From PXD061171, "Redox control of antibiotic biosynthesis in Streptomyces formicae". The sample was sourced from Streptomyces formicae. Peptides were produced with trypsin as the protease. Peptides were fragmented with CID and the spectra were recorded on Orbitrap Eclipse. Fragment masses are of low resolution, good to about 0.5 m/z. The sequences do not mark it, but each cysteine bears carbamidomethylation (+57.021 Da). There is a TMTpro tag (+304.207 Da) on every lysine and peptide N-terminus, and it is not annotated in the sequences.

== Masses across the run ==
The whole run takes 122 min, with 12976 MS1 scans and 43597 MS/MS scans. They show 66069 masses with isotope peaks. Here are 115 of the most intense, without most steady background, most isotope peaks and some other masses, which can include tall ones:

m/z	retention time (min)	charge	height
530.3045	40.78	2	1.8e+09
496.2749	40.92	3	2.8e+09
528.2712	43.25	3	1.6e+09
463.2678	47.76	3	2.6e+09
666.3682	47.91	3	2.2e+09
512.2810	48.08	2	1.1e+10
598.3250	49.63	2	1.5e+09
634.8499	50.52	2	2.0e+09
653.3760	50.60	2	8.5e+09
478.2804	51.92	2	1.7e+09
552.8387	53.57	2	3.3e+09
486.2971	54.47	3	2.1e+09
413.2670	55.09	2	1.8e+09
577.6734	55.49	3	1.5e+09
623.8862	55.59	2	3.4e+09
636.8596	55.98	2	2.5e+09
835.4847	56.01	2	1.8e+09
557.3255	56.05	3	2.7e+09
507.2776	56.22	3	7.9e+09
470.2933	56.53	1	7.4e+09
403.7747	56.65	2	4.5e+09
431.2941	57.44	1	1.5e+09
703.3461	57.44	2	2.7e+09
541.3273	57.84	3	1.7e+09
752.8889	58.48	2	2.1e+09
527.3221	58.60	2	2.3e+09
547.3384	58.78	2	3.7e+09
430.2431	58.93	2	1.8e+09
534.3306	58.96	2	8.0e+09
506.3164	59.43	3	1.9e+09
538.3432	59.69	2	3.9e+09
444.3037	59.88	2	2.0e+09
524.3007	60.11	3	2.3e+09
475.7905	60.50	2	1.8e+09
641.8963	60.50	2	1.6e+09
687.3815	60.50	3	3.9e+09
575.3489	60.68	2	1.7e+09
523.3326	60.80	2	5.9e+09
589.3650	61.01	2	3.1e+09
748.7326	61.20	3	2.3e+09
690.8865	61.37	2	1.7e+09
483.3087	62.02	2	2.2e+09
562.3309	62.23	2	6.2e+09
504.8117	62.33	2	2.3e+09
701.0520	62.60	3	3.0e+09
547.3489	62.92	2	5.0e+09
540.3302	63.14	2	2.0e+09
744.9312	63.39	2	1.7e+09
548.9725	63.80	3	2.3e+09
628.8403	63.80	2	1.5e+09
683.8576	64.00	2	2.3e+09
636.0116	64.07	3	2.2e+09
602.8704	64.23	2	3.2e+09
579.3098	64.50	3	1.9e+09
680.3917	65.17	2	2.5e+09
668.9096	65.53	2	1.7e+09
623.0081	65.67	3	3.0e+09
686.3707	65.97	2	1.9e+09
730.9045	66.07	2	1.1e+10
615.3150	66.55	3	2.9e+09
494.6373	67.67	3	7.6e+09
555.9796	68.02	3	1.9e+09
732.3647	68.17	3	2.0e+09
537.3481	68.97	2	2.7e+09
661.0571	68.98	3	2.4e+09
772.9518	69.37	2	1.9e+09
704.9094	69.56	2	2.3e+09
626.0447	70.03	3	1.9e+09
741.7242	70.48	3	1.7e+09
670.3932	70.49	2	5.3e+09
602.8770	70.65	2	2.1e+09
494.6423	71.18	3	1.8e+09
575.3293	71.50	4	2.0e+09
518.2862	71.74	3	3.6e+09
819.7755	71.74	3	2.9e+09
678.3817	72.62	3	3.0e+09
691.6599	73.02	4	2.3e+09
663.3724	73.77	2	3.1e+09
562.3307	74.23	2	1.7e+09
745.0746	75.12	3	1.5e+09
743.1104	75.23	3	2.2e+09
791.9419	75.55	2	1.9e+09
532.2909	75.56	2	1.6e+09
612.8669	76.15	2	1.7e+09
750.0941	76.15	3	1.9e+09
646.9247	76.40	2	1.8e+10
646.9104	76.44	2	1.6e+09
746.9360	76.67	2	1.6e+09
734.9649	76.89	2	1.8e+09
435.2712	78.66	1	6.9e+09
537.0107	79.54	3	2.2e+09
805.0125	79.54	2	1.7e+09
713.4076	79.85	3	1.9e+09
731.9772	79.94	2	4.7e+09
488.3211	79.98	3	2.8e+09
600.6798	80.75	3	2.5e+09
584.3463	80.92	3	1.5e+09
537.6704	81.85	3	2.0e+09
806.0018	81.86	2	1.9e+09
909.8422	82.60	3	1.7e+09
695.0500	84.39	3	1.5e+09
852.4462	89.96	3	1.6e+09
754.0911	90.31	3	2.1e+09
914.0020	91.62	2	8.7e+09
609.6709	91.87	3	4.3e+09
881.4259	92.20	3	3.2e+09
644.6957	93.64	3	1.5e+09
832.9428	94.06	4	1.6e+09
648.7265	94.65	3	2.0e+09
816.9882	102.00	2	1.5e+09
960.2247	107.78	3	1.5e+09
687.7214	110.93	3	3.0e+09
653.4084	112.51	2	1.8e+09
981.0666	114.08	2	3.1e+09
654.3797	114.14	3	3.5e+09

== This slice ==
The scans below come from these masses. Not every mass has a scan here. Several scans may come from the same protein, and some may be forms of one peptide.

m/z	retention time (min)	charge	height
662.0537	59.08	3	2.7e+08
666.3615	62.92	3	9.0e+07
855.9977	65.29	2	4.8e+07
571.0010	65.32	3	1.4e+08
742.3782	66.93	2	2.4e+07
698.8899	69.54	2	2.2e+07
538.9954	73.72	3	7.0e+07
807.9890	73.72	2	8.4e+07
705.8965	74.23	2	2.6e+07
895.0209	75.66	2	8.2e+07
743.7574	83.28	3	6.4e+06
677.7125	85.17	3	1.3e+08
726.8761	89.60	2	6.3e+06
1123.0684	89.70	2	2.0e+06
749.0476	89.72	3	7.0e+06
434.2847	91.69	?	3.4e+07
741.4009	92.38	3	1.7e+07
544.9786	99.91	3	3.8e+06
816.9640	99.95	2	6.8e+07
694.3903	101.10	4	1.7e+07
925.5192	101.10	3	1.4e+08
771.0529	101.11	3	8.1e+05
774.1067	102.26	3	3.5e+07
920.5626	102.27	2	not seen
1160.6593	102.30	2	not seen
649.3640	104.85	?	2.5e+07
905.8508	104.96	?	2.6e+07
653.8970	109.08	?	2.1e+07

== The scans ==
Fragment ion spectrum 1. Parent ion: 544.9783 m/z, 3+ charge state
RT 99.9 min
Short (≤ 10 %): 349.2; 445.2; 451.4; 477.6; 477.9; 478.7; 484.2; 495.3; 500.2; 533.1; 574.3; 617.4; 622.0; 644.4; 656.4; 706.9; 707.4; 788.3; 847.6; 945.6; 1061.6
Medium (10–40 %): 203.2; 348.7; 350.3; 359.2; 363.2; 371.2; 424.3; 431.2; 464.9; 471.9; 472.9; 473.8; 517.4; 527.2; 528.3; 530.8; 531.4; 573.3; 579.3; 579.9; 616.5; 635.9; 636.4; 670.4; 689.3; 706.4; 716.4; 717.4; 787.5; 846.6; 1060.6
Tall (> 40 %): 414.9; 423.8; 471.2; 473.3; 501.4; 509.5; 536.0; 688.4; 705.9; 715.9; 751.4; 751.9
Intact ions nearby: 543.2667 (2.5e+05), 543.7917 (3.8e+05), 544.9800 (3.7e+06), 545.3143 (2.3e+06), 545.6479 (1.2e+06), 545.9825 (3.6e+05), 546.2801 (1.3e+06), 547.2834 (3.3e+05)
Fragment ions:
203.2	y2
363.2	y3
573.3	y5
688.4	y6
787.5	y7
517.4	b2
616.5	b3
846.6	b5
945.6	b6
473.3	b6^2
1060.6	b7
530.8	b7^2
579.3	b8^2
635.9	b9^2
715.9	b10^2
751.4	b11^2
670.4	y6-18
500.2	y9-18^2
574.3	y5 M+1
617.4	b3 M+1
689.3	y6 M+1
788.3	y7 M+1
847.6	b5 M+1
1061.6	b7 M+1
Matches:
  VIVTEVDPICAL | 0.99

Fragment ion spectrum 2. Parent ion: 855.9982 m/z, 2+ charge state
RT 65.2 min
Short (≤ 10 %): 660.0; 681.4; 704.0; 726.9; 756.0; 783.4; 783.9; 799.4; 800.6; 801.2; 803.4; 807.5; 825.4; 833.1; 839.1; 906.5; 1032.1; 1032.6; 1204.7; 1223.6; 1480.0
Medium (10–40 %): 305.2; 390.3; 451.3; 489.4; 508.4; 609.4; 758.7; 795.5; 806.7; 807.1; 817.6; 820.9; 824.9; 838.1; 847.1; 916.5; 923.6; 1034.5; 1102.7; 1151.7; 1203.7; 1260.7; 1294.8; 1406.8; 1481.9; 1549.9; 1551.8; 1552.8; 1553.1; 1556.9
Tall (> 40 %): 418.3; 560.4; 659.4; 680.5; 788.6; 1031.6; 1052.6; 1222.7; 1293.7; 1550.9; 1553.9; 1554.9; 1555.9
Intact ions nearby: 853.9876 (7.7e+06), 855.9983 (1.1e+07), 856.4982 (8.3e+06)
Fragment ions:
451.3	y1
508.4	y2
609.4	y3
680.5	y4
795.5	y5
923.6	y6
1052.6	y7
1151.7	y8
1222.7	y9
1293.7	y10
418.3	b1
489.4	b2
560.4	b3
659.4	b4
788.6	b5
916.5	b6
1031.6	b7
1102.7	b8
1203.7	b9
1260.7	b10
906.5	y6-17
1034.5	y7-18
390.3	a1
847.1	precursor-18^2
681.4	y4 M+1
1223.6	y9 M+1
1294.8	y10 M+1
Matches:
  IAAVEQDATGK | 0.99

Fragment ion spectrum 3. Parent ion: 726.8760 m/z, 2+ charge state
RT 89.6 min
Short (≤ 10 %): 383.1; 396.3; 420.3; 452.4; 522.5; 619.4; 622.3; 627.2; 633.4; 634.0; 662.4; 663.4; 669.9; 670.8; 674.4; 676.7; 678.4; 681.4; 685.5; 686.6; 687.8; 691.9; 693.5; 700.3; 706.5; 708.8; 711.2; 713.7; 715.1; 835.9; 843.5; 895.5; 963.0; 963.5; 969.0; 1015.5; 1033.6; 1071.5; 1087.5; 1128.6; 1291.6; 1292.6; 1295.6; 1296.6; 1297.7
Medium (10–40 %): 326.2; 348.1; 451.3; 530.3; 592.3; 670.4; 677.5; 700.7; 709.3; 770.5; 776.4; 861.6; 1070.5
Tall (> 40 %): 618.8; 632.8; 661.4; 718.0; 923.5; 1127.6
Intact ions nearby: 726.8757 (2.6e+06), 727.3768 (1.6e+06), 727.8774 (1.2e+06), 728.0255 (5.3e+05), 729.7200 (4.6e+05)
Fragment ions:
326.2	y3
383.1	y4
530.3	y5
677.5	y6
861.6	y8
1033.6	y10
420.3	b1
592.3	b3
663.4	b4
776.4	b5
923.5	b6
1070.5	b7
1127.6	b8
632.8	b9^2
661.4	b10^2
843.5	y8-18
1015.5	y10-18
895.5	a6
718.0	precursor-18^2
678.4	y6 M+1
1071.5	b7 M+1
1128.6	b8 M+1
Matches:
  DGDALFFGHGL | 0.99

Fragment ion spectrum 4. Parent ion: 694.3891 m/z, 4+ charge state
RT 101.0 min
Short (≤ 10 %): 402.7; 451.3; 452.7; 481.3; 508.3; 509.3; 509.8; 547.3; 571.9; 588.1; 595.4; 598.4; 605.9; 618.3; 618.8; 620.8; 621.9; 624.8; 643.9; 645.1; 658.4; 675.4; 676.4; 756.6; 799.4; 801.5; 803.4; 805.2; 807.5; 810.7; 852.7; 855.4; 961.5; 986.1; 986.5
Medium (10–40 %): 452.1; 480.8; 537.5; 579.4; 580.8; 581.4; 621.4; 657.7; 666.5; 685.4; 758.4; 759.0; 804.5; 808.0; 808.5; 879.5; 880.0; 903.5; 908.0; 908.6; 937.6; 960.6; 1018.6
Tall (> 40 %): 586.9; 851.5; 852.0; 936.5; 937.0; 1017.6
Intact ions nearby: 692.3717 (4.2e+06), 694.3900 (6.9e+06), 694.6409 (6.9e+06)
Fragment ions:
508.3	y4
579.4	y5
807.5	y7
1017.6	y9
509.3	y9^2
643.9	y11^2
758.4	y13^2
808.0	y14^2
851.5	y15^2
908.0	y16^2
936.5	y17^2
624.8	y17^3
986.1	y18^2
547.3	b2
618.3	b3
675.4	b4
804.5	b5
903.5	b6
960.6	b7
537.5	b8^2
801.5	b13^2
879.5	b14^2
676.4	y6-18
961.5	b7 M+1
1018.6	y9 M+1
Matches:
  IEAGEVGISVNDLRPLLDAYGIR | 0.99

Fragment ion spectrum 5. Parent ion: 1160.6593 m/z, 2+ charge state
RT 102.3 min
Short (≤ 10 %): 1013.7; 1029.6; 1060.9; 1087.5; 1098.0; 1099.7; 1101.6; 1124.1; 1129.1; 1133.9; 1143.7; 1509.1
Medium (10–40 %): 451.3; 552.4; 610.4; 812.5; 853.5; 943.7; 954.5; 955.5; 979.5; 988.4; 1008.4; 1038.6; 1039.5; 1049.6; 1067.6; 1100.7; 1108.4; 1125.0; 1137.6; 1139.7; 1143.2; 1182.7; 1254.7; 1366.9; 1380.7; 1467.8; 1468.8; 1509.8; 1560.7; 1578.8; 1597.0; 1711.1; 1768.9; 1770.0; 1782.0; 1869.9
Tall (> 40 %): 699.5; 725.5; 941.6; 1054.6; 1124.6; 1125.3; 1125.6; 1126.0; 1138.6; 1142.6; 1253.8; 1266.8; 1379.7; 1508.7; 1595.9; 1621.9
Fragment ions:
451.3	y1
552.4	y2
699.5	y3
812.5	y4
941.6	y5
1054.6	y6
1182.7	y7
1253.8	y8
1366.9	y9
1467.8	y10
1595.9	y11
1782.0	y13
610.4	b3
725.5	b4
853.5	b5
954.5	b6
1067.6	b7
1138.6	b8
1266.8	b9
1379.7	b10
1508.7	b11
1621.9	b12
1768.9	b13
1869.9	b14
1578.8	y11-17
1049.6	b7-18
955.5	b6 M+1
1139.7	b8 M+1
1254.7	y8 M+1
1380.7	b10 M+1
1468.8	y10 M+1
1597.0	y11 M+1
1770.0	b13 M+1
Matches:
  SFADQTLAQIELFTK | 0.99

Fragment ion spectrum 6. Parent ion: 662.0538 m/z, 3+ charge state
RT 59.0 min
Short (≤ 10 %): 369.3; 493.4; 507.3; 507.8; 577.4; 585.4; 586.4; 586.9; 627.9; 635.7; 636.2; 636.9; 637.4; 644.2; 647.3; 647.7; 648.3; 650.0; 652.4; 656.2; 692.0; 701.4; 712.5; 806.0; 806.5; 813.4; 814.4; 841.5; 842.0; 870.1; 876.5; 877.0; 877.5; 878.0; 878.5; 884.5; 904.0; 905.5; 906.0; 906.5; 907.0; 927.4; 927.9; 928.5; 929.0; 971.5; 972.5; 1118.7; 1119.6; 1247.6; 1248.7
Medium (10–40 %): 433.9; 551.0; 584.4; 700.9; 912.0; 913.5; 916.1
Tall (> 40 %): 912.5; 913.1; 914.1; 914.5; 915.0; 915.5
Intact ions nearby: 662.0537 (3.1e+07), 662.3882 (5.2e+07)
Fragment ions:
584.4	y6
712.5	y7
813.4	y8
884.5	y9
971.5	y10
1118.7	y11
1247.6	y12
507.3	b3^2
636.9	b6^2
700.9	b7^2
806.0	b9^2
841.5	b10^2
870.1	b11^2
905.5	b12^2
433.9	b2^2 or y9-18^2
551.0	b4^2 or y11-18^2
585.4	y6 M+1
814.4	y8 M+1
972.5	y10 M+1
1119.6	y11 M+1
1248.7	y12 M+1
Matches:
  KEFSATQPLAGAR | 0.99

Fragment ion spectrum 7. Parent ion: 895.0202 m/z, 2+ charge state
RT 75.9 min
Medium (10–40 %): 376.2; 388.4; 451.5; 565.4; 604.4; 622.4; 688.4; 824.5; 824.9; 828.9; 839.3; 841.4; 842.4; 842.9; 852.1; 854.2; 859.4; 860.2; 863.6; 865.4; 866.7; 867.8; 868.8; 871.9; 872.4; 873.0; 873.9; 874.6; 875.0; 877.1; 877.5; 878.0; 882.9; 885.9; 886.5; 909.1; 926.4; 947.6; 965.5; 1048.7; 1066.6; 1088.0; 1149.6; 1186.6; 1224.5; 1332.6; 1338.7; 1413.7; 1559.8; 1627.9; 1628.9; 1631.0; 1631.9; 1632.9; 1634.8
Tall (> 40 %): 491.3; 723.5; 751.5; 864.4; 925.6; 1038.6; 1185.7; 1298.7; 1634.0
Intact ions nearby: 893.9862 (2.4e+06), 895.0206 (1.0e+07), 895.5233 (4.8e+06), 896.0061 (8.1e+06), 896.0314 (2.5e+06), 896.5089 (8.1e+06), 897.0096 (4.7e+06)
Fragment ions:
451.5	y1
565.4	y2
622.4	y3
723.5	y4
824.5	y5
925.6	y6
1038.6	y7
1185.7	y8
1298.7	y9
1413.7	y10
376.2	b1
491.3	b2
604.4	b3
751.5	b4
864.4	b5
965.5	b6
1066.6	b7
1338.7	b10
947.6	b6-18
1048.7	b7-18
1149.6	b8-18
885.9	precursor-18^2
865.4	b5 M+1
1186.6	y8 M+1
Matches:
  ADIFITTTGNK | 0.90
  ADLFITTTGNK | 0.10

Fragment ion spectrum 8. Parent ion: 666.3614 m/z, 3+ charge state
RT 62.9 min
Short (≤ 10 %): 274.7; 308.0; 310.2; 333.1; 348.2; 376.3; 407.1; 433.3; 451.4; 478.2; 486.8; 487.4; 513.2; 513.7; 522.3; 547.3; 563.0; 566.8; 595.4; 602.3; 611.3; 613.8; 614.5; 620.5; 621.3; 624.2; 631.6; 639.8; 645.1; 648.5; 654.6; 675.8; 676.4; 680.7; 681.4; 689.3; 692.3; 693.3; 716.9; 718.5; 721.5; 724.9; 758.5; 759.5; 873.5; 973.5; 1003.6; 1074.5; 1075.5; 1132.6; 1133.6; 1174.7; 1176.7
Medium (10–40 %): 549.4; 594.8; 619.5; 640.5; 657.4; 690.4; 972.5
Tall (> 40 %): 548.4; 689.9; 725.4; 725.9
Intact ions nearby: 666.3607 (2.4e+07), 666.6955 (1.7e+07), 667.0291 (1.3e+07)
Fragment ions:
451.4	y1
548.4	y2
274.7	y2^2
619.5	y3
718.5	y4
513.2	y6^2
376.3	b1
758.5	b5
873.5	b6
972.5	b7
486.8	b7^2
1132.6	b8
566.8	b8^2
640.5	b9^2
689.9	b10^2
725.4	b11^2
611.3	y8-18^2
549.4	y2 M+1
759.5	b5 M+1
973.5	b7 M+1
1133.6	b8 M+1
Matches:
  APEGVDVCM[Oxidation]VAPK | 0.99

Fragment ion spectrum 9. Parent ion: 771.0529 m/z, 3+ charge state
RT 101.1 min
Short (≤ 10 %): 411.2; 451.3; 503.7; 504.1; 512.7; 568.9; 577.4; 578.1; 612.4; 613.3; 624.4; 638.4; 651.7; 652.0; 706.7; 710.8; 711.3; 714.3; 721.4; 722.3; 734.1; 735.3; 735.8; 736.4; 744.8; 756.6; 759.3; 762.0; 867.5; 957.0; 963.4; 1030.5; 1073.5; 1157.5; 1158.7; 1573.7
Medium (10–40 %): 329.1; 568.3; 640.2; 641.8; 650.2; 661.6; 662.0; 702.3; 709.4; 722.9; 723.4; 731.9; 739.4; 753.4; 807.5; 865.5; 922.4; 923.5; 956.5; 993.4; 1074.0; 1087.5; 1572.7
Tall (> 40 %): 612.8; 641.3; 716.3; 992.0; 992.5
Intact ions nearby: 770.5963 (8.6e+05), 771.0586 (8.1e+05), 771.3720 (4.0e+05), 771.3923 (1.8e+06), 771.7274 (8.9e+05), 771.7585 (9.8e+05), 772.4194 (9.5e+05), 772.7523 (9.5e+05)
Fragment ions:
329.1	y2
739.4	y6
867.5	y7
1030.5	y8
1087.5	y9
709.4	b4
512.7	b7^2
577.4	b8^2
612.8	b9^2
641.3	b10^2
722.9	b11^2
1572.7	b12
956.5	b15^2
992.0	b16^2
1074.0	b17^2
721.4	y6-18
1573.7	b12 M+1
Matches:
  AGFETLTEAGYQPEIAYF | 0.90

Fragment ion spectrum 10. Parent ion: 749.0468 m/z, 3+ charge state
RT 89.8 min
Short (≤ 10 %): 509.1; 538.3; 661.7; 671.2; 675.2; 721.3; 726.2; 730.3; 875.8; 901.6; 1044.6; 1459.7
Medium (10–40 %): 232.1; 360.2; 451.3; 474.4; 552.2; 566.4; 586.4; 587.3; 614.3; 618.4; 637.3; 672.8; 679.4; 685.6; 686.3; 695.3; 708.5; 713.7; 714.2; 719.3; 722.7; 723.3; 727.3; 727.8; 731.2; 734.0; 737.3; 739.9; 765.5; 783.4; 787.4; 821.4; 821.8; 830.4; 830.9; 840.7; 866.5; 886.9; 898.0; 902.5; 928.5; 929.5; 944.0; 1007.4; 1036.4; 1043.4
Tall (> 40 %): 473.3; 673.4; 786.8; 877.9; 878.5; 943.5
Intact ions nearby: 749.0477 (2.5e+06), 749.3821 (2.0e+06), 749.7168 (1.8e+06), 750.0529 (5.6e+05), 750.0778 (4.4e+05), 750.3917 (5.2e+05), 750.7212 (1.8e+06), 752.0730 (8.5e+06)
Fragment ions:
232.1	y2
360.2	y3
473.3	y4
586.4	y5
673.4	y6
901.6	y8
451.3	y8^2
618.4	b3
765.5	b4
928.5	b5
1043.4	b6
637.3	b8^2
672.8	b9^2
1459.7	b10
730.3	b10^2
786.8	b11^2
830.4	b12^2
886.9	b13^2
943.5	b14^2
1007.4	b15^2
821.4	b12-18^2
877.9	b13-18^2
474.4	y4 M+1
587.3	y5 M+1
929.5	b5 M+1
Matches:
  AELFYDDDADLSIIQGR | 0.99

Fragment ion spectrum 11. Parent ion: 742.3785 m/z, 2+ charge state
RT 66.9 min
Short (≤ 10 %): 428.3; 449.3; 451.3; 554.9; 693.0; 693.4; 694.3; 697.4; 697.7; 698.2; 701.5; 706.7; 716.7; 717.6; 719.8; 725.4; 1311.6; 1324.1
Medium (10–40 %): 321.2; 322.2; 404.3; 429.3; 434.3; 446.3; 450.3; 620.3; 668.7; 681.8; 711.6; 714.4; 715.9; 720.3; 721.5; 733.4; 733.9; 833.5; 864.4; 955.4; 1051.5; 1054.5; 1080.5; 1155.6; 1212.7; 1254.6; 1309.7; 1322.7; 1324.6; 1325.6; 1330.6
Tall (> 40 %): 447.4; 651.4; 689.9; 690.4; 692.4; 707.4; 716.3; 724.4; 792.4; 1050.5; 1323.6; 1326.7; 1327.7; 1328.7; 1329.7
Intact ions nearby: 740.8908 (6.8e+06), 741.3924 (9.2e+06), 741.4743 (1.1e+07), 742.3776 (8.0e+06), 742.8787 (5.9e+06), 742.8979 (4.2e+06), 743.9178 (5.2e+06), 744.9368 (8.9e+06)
Fragment ions:
692.4	y6
404.3	y7^2
864.4	y8
1050.5	y9
434.3	b1
620.3	b2
792.4	b4
955.4	b5
1054.5	b6
1155.6	b7
1212.7	b8
1309.7	b9
733.4	precursor-18^2
1051.5	y9 M+1
Matches:
  EWGDYVTGPR | 0.99

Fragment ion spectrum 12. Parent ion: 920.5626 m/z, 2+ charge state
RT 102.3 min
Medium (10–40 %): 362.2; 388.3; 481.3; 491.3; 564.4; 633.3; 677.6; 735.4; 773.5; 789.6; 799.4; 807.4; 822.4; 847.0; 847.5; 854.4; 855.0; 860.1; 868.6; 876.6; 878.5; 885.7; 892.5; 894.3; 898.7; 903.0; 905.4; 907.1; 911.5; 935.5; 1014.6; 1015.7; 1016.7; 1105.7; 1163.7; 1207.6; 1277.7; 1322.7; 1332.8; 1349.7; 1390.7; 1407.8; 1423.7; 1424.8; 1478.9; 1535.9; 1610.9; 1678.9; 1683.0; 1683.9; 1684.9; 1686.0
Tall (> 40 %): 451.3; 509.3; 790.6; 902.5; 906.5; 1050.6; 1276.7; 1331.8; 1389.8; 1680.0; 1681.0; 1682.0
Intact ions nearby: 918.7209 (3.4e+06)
Fragment ions:
451.3	y1
564.4	y2
677.6	y3
790.6	y4
1105.7	y7
1331.8	y9
1478.9	y10
362.2	b1
509.3	b2
735.4	b4
822.4	b5
935.5	b6
1050.6	b7
1163.7	b8
1276.7	b9
1389.8	b10
491.3	b2-18
481.3	a2
911.5	precursor-18^2
1277.7	b9 M+1
1332.8	y9 M+1
1390.7	b10 M+1
Matches:
  GFPESLDLLLK | 0.90

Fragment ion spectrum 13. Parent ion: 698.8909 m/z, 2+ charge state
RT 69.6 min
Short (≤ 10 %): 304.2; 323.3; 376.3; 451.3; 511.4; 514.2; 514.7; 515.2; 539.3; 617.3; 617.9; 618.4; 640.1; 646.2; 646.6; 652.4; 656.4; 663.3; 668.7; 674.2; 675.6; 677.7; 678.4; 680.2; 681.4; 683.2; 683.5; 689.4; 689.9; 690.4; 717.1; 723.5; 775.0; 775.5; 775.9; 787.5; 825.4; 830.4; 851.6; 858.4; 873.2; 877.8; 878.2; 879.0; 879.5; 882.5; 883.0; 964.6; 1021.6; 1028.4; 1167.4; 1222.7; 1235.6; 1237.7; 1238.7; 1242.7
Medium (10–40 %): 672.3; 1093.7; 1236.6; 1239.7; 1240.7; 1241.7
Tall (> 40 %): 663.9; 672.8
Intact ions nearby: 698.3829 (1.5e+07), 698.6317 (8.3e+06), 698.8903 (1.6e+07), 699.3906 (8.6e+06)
Fragment ions:
304.2	y2
858.4	y7
1021.6	y8
376.3	b1
539.3	b2
652.4	b3
723.5	b4
851.6	b5
964.6	b6
1093.7	b7
1222.7	b8
656.4	y5-18
689.9	precursor-18^2
Matches:
  AYLAQLEER | 0.90

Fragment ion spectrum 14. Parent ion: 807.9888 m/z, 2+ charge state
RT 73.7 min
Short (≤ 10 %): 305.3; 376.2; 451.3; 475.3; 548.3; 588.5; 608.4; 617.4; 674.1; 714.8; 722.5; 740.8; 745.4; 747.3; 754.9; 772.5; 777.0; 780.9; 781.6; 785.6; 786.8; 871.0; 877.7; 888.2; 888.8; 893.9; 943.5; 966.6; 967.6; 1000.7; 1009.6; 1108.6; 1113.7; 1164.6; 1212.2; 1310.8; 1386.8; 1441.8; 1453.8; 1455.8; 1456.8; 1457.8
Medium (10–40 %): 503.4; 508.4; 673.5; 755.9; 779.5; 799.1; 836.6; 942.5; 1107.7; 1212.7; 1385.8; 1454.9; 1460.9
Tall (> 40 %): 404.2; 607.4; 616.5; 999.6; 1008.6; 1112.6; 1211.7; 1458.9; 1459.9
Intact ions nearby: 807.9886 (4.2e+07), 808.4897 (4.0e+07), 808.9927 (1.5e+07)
Fragment ions:
451.3	y1
508.4	y2
607.4	y3
722.5	y4
779.5	y5
942.5	y6
999.6	y7
1112.6	y8
1211.7	y9
404.2	b1
503.4	b2
616.5	b3
673.5	b4
836.6	b5
1008.6	b7
1107.7	b8
1164.6	b9
376.2	a1
475.3	a2
588.5	a3
799.1	precursor-18^2
608.4	y3 M+1
617.4	b3 M+1
943.5	y6 M+1
1000.7	y7 M+1
1009.6	b7 M+1
1108.6	b8 M+1
1113.7	y8 M+1
Matches:
  VVLGYGDVGK | 0.99

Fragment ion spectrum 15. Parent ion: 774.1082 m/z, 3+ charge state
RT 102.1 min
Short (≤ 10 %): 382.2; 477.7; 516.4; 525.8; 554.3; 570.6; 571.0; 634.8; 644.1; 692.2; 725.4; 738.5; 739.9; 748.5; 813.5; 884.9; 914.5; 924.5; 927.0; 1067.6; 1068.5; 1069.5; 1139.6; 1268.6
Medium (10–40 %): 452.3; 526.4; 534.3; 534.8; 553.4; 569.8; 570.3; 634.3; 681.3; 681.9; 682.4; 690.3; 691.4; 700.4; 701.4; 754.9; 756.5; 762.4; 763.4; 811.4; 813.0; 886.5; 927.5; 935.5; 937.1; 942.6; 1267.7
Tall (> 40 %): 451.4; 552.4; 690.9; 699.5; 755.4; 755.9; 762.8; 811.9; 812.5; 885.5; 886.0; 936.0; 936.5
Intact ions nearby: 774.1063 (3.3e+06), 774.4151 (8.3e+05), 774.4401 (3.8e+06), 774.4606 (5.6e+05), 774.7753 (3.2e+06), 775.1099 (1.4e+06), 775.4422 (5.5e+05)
The same neutral mass as scan 5, in a different charge state and at about the same time. The peaks in common include that scan's b4, b7, y1, y2, y3 and y4.
Fragment ions:
451.4	y1
552.4	y2
699.5	y3
812.5	y4
725.4	b4
1067.6	b7
570.3	b8^2
634.3	b9^2
690.9	b10^2
755.4	b11^2
811.9	b12^2
884.9	b13^2
935.5	b14^2
924.5	y5-17
936.5	b6-18
534.3	b7^2 or y2-18
452.3	y1 M+1
553.4	y2 M+1
Matches:
  SFADQTLAQIELFTK | 0.90

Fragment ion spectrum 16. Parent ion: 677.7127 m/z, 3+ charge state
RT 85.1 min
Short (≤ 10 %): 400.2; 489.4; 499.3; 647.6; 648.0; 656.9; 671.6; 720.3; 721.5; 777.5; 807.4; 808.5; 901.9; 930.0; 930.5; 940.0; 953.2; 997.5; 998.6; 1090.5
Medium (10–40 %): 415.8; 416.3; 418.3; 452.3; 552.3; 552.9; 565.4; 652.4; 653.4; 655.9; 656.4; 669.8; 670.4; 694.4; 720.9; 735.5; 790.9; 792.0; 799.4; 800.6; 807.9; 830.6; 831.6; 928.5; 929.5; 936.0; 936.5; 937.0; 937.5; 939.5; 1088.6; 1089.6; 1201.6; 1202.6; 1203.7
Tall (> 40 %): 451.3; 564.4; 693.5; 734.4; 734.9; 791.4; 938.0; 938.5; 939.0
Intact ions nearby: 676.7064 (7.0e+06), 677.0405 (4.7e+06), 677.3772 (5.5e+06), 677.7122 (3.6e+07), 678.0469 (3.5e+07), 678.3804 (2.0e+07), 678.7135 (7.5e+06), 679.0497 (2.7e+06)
Fragment ions:
451.3	y1
564.4	y2
693.5	y3
830.6	y4
415.8	y4^2
552.3	y6^2
807.4	y10^2
418.3	b1
489.4	b2
652.4	b3
799.4	b4
400.2	b4^2
928.5	b5
1088.6	b6
1201.6	b7
669.8	b8^2
734.4	b9^2
790.9	b10^2
452.3	y1 M+1
565.4	y2 M+1
694.4	y3 M+1
831.6	y4 M+1
929.5	b5 M+1
1089.6	b6 M+1
Matches:
  IAYFECLHELK | 0.99

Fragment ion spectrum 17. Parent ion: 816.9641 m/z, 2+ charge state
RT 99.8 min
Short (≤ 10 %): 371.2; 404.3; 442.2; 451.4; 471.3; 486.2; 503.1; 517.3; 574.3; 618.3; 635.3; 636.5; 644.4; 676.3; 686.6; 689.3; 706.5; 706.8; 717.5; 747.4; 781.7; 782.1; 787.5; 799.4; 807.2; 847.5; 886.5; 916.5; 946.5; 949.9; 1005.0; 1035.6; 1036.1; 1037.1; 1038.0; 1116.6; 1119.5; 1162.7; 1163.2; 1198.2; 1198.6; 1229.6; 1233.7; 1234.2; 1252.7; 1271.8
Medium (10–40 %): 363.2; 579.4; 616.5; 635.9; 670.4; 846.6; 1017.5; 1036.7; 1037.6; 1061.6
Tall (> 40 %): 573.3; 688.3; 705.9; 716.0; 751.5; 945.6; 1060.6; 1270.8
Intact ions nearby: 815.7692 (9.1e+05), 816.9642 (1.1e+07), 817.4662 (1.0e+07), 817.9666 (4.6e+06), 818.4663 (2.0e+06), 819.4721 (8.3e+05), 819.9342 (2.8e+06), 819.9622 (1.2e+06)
Same neutral mass as scan 1, at another charge and at about the same time. Shared peaks include scan 1's b3, b5, b6, b7, y3, y5, y6 and y7.
Fragment ions:
363.2	y3
573.3	y5
688.3	y6
787.5	y7
916.5	y8
1017.5	y9
1116.6	y10
1229.6	y11
404.3	b1
517.3	b2
616.5	b3
717.5	b4
846.6	b5
945.6	b6
1060.6	b7
1270.8	b9
670.4	y6-18
1252.7	b9-18
574.3	y5 M+1
689.3	y6 M+1
847.5	b5 M+1
946.5	b6 M+1
1061.6	b7 M+1
1271.8	b9 M+1
Matches:
  VIVTEVDPICAL | 0.99

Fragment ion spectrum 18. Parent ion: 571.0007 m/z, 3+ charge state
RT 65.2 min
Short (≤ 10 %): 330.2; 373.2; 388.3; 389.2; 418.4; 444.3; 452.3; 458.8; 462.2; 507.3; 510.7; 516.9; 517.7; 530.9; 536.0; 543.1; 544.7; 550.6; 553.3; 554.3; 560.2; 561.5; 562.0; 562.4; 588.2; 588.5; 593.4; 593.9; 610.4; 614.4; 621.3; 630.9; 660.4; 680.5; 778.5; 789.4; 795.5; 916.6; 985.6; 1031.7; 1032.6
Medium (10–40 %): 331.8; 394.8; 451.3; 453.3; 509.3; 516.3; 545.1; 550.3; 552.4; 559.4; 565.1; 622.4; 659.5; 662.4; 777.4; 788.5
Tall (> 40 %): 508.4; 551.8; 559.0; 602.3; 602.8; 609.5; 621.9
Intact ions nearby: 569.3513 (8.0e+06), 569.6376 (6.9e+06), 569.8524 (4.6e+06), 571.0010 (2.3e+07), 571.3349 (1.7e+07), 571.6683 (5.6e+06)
The same neutral mass as scan 2, at another charge and at about the same time. Recurring here: that scan's b5, b6, b7, y1, y2, y3, y4 and y5.
Fragment ions:
451.3	y1
508.4	y2
609.5	y3
680.5	y4
795.5	y5
462.2	y6^2
418.4	b1
659.5	b4
788.5	b5
394.8	b5^2
916.6	b6
458.8	b6^2
1031.7	b7
516.3	b7^2
551.8	b8^2
602.3	b9^2
630.9	b10^2
662.4	y4-18
777.4	y5-18
389.2	y5-18^2
453.3	y6-18^2
593.4	b9-18^2
621.9	b10-18^2
565.1	precursor-18^3
452.3	y1 M+1
509.3	y2 M+1
610.4	y3 M+1
660.4	b4 M+1
789.4	b5 M+1
1032.6	b7 M+1
Matches:
  IAAVEQDATGK | 0.99

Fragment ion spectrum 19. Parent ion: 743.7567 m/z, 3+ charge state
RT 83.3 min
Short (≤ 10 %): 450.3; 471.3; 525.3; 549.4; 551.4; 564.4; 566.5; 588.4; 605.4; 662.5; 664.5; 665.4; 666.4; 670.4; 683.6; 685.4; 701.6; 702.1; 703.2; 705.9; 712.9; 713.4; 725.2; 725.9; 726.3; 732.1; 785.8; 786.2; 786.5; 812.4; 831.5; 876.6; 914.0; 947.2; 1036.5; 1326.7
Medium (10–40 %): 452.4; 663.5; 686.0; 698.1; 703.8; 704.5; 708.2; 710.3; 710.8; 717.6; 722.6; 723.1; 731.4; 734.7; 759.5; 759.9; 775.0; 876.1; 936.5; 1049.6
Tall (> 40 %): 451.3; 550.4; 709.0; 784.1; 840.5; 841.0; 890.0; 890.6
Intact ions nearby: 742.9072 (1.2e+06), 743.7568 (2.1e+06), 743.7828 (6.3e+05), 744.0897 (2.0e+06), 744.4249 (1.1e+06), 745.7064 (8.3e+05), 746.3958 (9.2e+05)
Fragment ions:
451.3	y1
550.4	y2
663.5	y3
734.7	y4
936.5	b6
1049.6	b7
605.4	b8^2
662.5	b10^2
712.9	b11^2
784.1	b13^2
840.5	b14^2
703.8	b11-18^2
775.0	b13-18^2
831.5	b14-18^2
551.4	y2 M+1
664.5	y3 M+1
Matches:
  FGEQAVLCGGTAALVK | 0.99

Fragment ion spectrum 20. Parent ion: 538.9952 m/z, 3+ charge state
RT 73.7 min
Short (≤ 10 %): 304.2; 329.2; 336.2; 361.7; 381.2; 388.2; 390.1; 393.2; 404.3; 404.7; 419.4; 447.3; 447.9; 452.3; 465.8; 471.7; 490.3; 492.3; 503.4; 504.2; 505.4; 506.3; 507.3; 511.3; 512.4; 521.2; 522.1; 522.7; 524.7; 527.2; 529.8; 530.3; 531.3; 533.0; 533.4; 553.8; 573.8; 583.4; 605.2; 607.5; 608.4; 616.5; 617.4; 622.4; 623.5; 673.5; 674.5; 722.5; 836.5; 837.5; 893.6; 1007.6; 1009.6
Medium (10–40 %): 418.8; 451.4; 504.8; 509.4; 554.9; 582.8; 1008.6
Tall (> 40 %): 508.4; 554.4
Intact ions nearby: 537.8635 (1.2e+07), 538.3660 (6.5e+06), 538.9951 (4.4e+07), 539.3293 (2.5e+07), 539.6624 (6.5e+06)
Same neutral mass as scan 14, at another charge and at about the same time. Recurring here: that scan's b2, b3, b4, b5, b7, y1, y2 and y3.
Fragment ions:
451.4	y1
508.4	y2
607.5	y3
304.2	y3^2
503.4	b2
616.5	b3
673.5	b4
836.5	b5
418.8	b5^2
447.3	b6^2
1008.6	b7
504.8	b7^2
554.4	b8^2
582.8	b9^2
452.3	y1 M+1
504.2	b2 M+1
509.4	y2 M+1
608.4	y3 M+1
617.4	b3 M+1
674.5	b4 M+1
837.5	b5 M+1
1009.6	b7 M+1
Matches:
  VVLGYGDVGK | 0.99

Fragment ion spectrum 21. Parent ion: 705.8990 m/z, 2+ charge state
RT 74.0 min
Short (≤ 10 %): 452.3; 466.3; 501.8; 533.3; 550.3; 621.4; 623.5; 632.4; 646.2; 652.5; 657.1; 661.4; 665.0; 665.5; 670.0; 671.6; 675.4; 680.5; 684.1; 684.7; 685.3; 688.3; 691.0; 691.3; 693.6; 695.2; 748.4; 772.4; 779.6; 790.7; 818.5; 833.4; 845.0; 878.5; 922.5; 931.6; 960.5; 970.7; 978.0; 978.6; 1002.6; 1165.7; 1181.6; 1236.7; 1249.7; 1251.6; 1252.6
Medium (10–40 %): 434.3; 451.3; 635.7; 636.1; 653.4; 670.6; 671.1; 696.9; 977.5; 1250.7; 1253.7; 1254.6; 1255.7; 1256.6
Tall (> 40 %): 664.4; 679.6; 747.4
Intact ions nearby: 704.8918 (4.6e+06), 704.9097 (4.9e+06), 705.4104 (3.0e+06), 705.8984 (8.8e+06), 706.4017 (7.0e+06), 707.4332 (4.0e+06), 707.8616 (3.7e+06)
Fragment ions:
664.4	y6
779.6	y7
878.5	y8
977.5	y9
434.3	b1
533.3	b2
632.4	b3
747.4	b4
818.5	b5
931.6	b6
1002.6	b7
1165.7	b8
1236.7	b9
696.9	precursor-18^2
748.4	b4 M+1
Matches:
  EVVDALAYAR | 0.99

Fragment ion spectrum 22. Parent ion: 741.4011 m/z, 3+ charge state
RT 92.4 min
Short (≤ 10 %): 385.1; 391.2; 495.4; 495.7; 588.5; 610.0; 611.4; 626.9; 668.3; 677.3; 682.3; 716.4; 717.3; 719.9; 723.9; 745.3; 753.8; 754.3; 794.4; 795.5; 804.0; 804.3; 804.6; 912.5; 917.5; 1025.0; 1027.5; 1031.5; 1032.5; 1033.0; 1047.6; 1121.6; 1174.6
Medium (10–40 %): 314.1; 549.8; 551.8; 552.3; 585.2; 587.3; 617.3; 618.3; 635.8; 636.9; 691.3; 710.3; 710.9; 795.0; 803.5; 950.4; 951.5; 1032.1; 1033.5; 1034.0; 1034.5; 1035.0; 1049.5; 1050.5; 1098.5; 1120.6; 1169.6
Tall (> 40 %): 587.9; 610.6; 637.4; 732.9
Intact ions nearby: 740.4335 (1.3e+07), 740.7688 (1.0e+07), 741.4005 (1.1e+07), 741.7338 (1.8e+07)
Fragment ions:
391.2	y3
617.3	y5
716.4	y6
803.5	y7
950.4	y8
1049.5	y9
1120.6	y10
495.4	b6^2
587.3	b8^2
636.9	b9^2
710.9	b10^2
1025.0	b16^2
1031.5	y9-18
1032.5	y9-17
794.4	b12-18^2
551.8	b7^2 or y10-18^2
618.3	y5 M+1
1121.6	y10 M+1
Matches:
  REGGWVLAVFSVPESER | 0.99

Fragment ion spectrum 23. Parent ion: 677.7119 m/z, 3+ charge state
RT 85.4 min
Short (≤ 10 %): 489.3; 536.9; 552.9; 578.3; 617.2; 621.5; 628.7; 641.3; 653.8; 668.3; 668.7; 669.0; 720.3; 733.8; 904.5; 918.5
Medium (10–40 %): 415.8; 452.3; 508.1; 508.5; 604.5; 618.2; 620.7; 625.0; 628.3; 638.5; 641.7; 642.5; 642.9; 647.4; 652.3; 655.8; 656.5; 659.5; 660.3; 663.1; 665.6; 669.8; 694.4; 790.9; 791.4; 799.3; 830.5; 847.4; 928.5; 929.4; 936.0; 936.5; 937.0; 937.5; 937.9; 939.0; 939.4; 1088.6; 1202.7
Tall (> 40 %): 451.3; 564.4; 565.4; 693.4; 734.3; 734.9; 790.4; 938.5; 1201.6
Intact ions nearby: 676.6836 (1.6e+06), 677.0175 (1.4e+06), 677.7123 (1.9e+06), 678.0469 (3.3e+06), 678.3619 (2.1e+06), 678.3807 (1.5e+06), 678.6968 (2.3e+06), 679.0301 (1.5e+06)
The same precursor as scan 16 and at about the same time. Shared peaks include that scan's b8^2, b9^2, b10^2, y1, y2, y3, y4 and y4^2.
Fragment ions:
451.3	y1
564.4	y2
693.4	y3
830.5	y4
415.8	y4^2
489.3	b2
928.5	b5
1088.6	b6
1201.6	b7
669.8	b8^2
734.3	b9^2
790.9	b10^2
452.3	y1 M+1
694.4	y3 M+1
929.4	b5 M+1
1202.7	b7 M+1
Matches:
  IAYFECLHELK | 0.99

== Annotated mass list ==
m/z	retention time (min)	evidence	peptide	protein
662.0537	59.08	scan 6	KEFSATQPLAGAR	ahcY
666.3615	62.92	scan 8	APEGVDVCM[Oxidation]VAPK	ilvC
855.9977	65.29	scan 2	IAAVEQDATGK	ilvC
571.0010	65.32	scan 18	IAAVEQDATGK	ilvC
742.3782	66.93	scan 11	EWGDYVTGPR	ilvC
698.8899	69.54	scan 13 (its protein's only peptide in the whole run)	AYLAQLEER	histidine kinase (A0A291QD32) (rests on one peptide)
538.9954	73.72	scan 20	VVLGYGDVGK	ahcY
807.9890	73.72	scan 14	VVLGYGDVGK	ahcY
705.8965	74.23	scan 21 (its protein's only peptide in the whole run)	EVVDALAYAR	Transcriptional regulator, ArsR family (A0A291Q9X4) (rests on one peptide)
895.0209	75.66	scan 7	ADIFITTTGNK	ahcY
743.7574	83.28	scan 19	FGEQAVLCGGTAALVK	ilvC
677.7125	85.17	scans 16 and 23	IAYFECLHELK	ilvC
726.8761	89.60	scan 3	DGDALFFGHGL	ilvC
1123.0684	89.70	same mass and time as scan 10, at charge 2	AELFYDDDADLSIIQGR	ilvC
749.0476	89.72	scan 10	AELFYDDDADLSIIQGR	ilvC
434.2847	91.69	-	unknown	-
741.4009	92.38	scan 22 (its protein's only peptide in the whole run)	REGGWVLAVFSVPESER	Putative membrane protein (A0A291QHF5) (rests on one peptide)
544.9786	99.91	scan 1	VIVTEVDPICAL	ahcY
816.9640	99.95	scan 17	VIVTEVDPICAL	ahcY
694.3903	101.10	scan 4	IEAGEVGISVNDLRPLLDAYGIR	DNA-binding protein in cluster with Type I restriction-modification system (A0A291Q7G7)
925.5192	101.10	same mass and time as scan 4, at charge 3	IEAGEVGISVNDLRPLLDAYGIR	DNA-binding protein in cluster with Type I restriction-modification system (A0A291Q7G7)
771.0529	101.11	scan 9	AGFETLTEAGYQPEIAYF	ilvC
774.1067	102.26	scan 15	SFADQTLAQIELFTK	ahcY
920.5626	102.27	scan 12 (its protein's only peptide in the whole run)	GFPESLDLLLK	Putative alkanal monooxygenase (Luciferase) (A0A291QGF1) (rests on one peptide)
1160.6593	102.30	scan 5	SFADQTLAQIELFTK	ahcY
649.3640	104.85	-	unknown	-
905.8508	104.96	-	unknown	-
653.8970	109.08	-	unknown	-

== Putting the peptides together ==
- Scans 1, 5, 6, 7, 14, 15, 17 and 20: 5 peptides of Adenosylhomocysteinase (ahcY, A0A291Q9P7). These scans cover residues 39-51, 268-277, 290-301, 320-330 and 413-427 of its 484 residues.
- Scans 2, 3, 8, 9, 10, 11, 16, 18, 19 and 23: 8 peptides of Ketol-acid reductoisomerase (NADP(+)) (ilvC, A0A291QG73). These scans cover residues 2-18, 100-110, 119-131, 150-160, 193-233 and 256-265 of its 332 residues.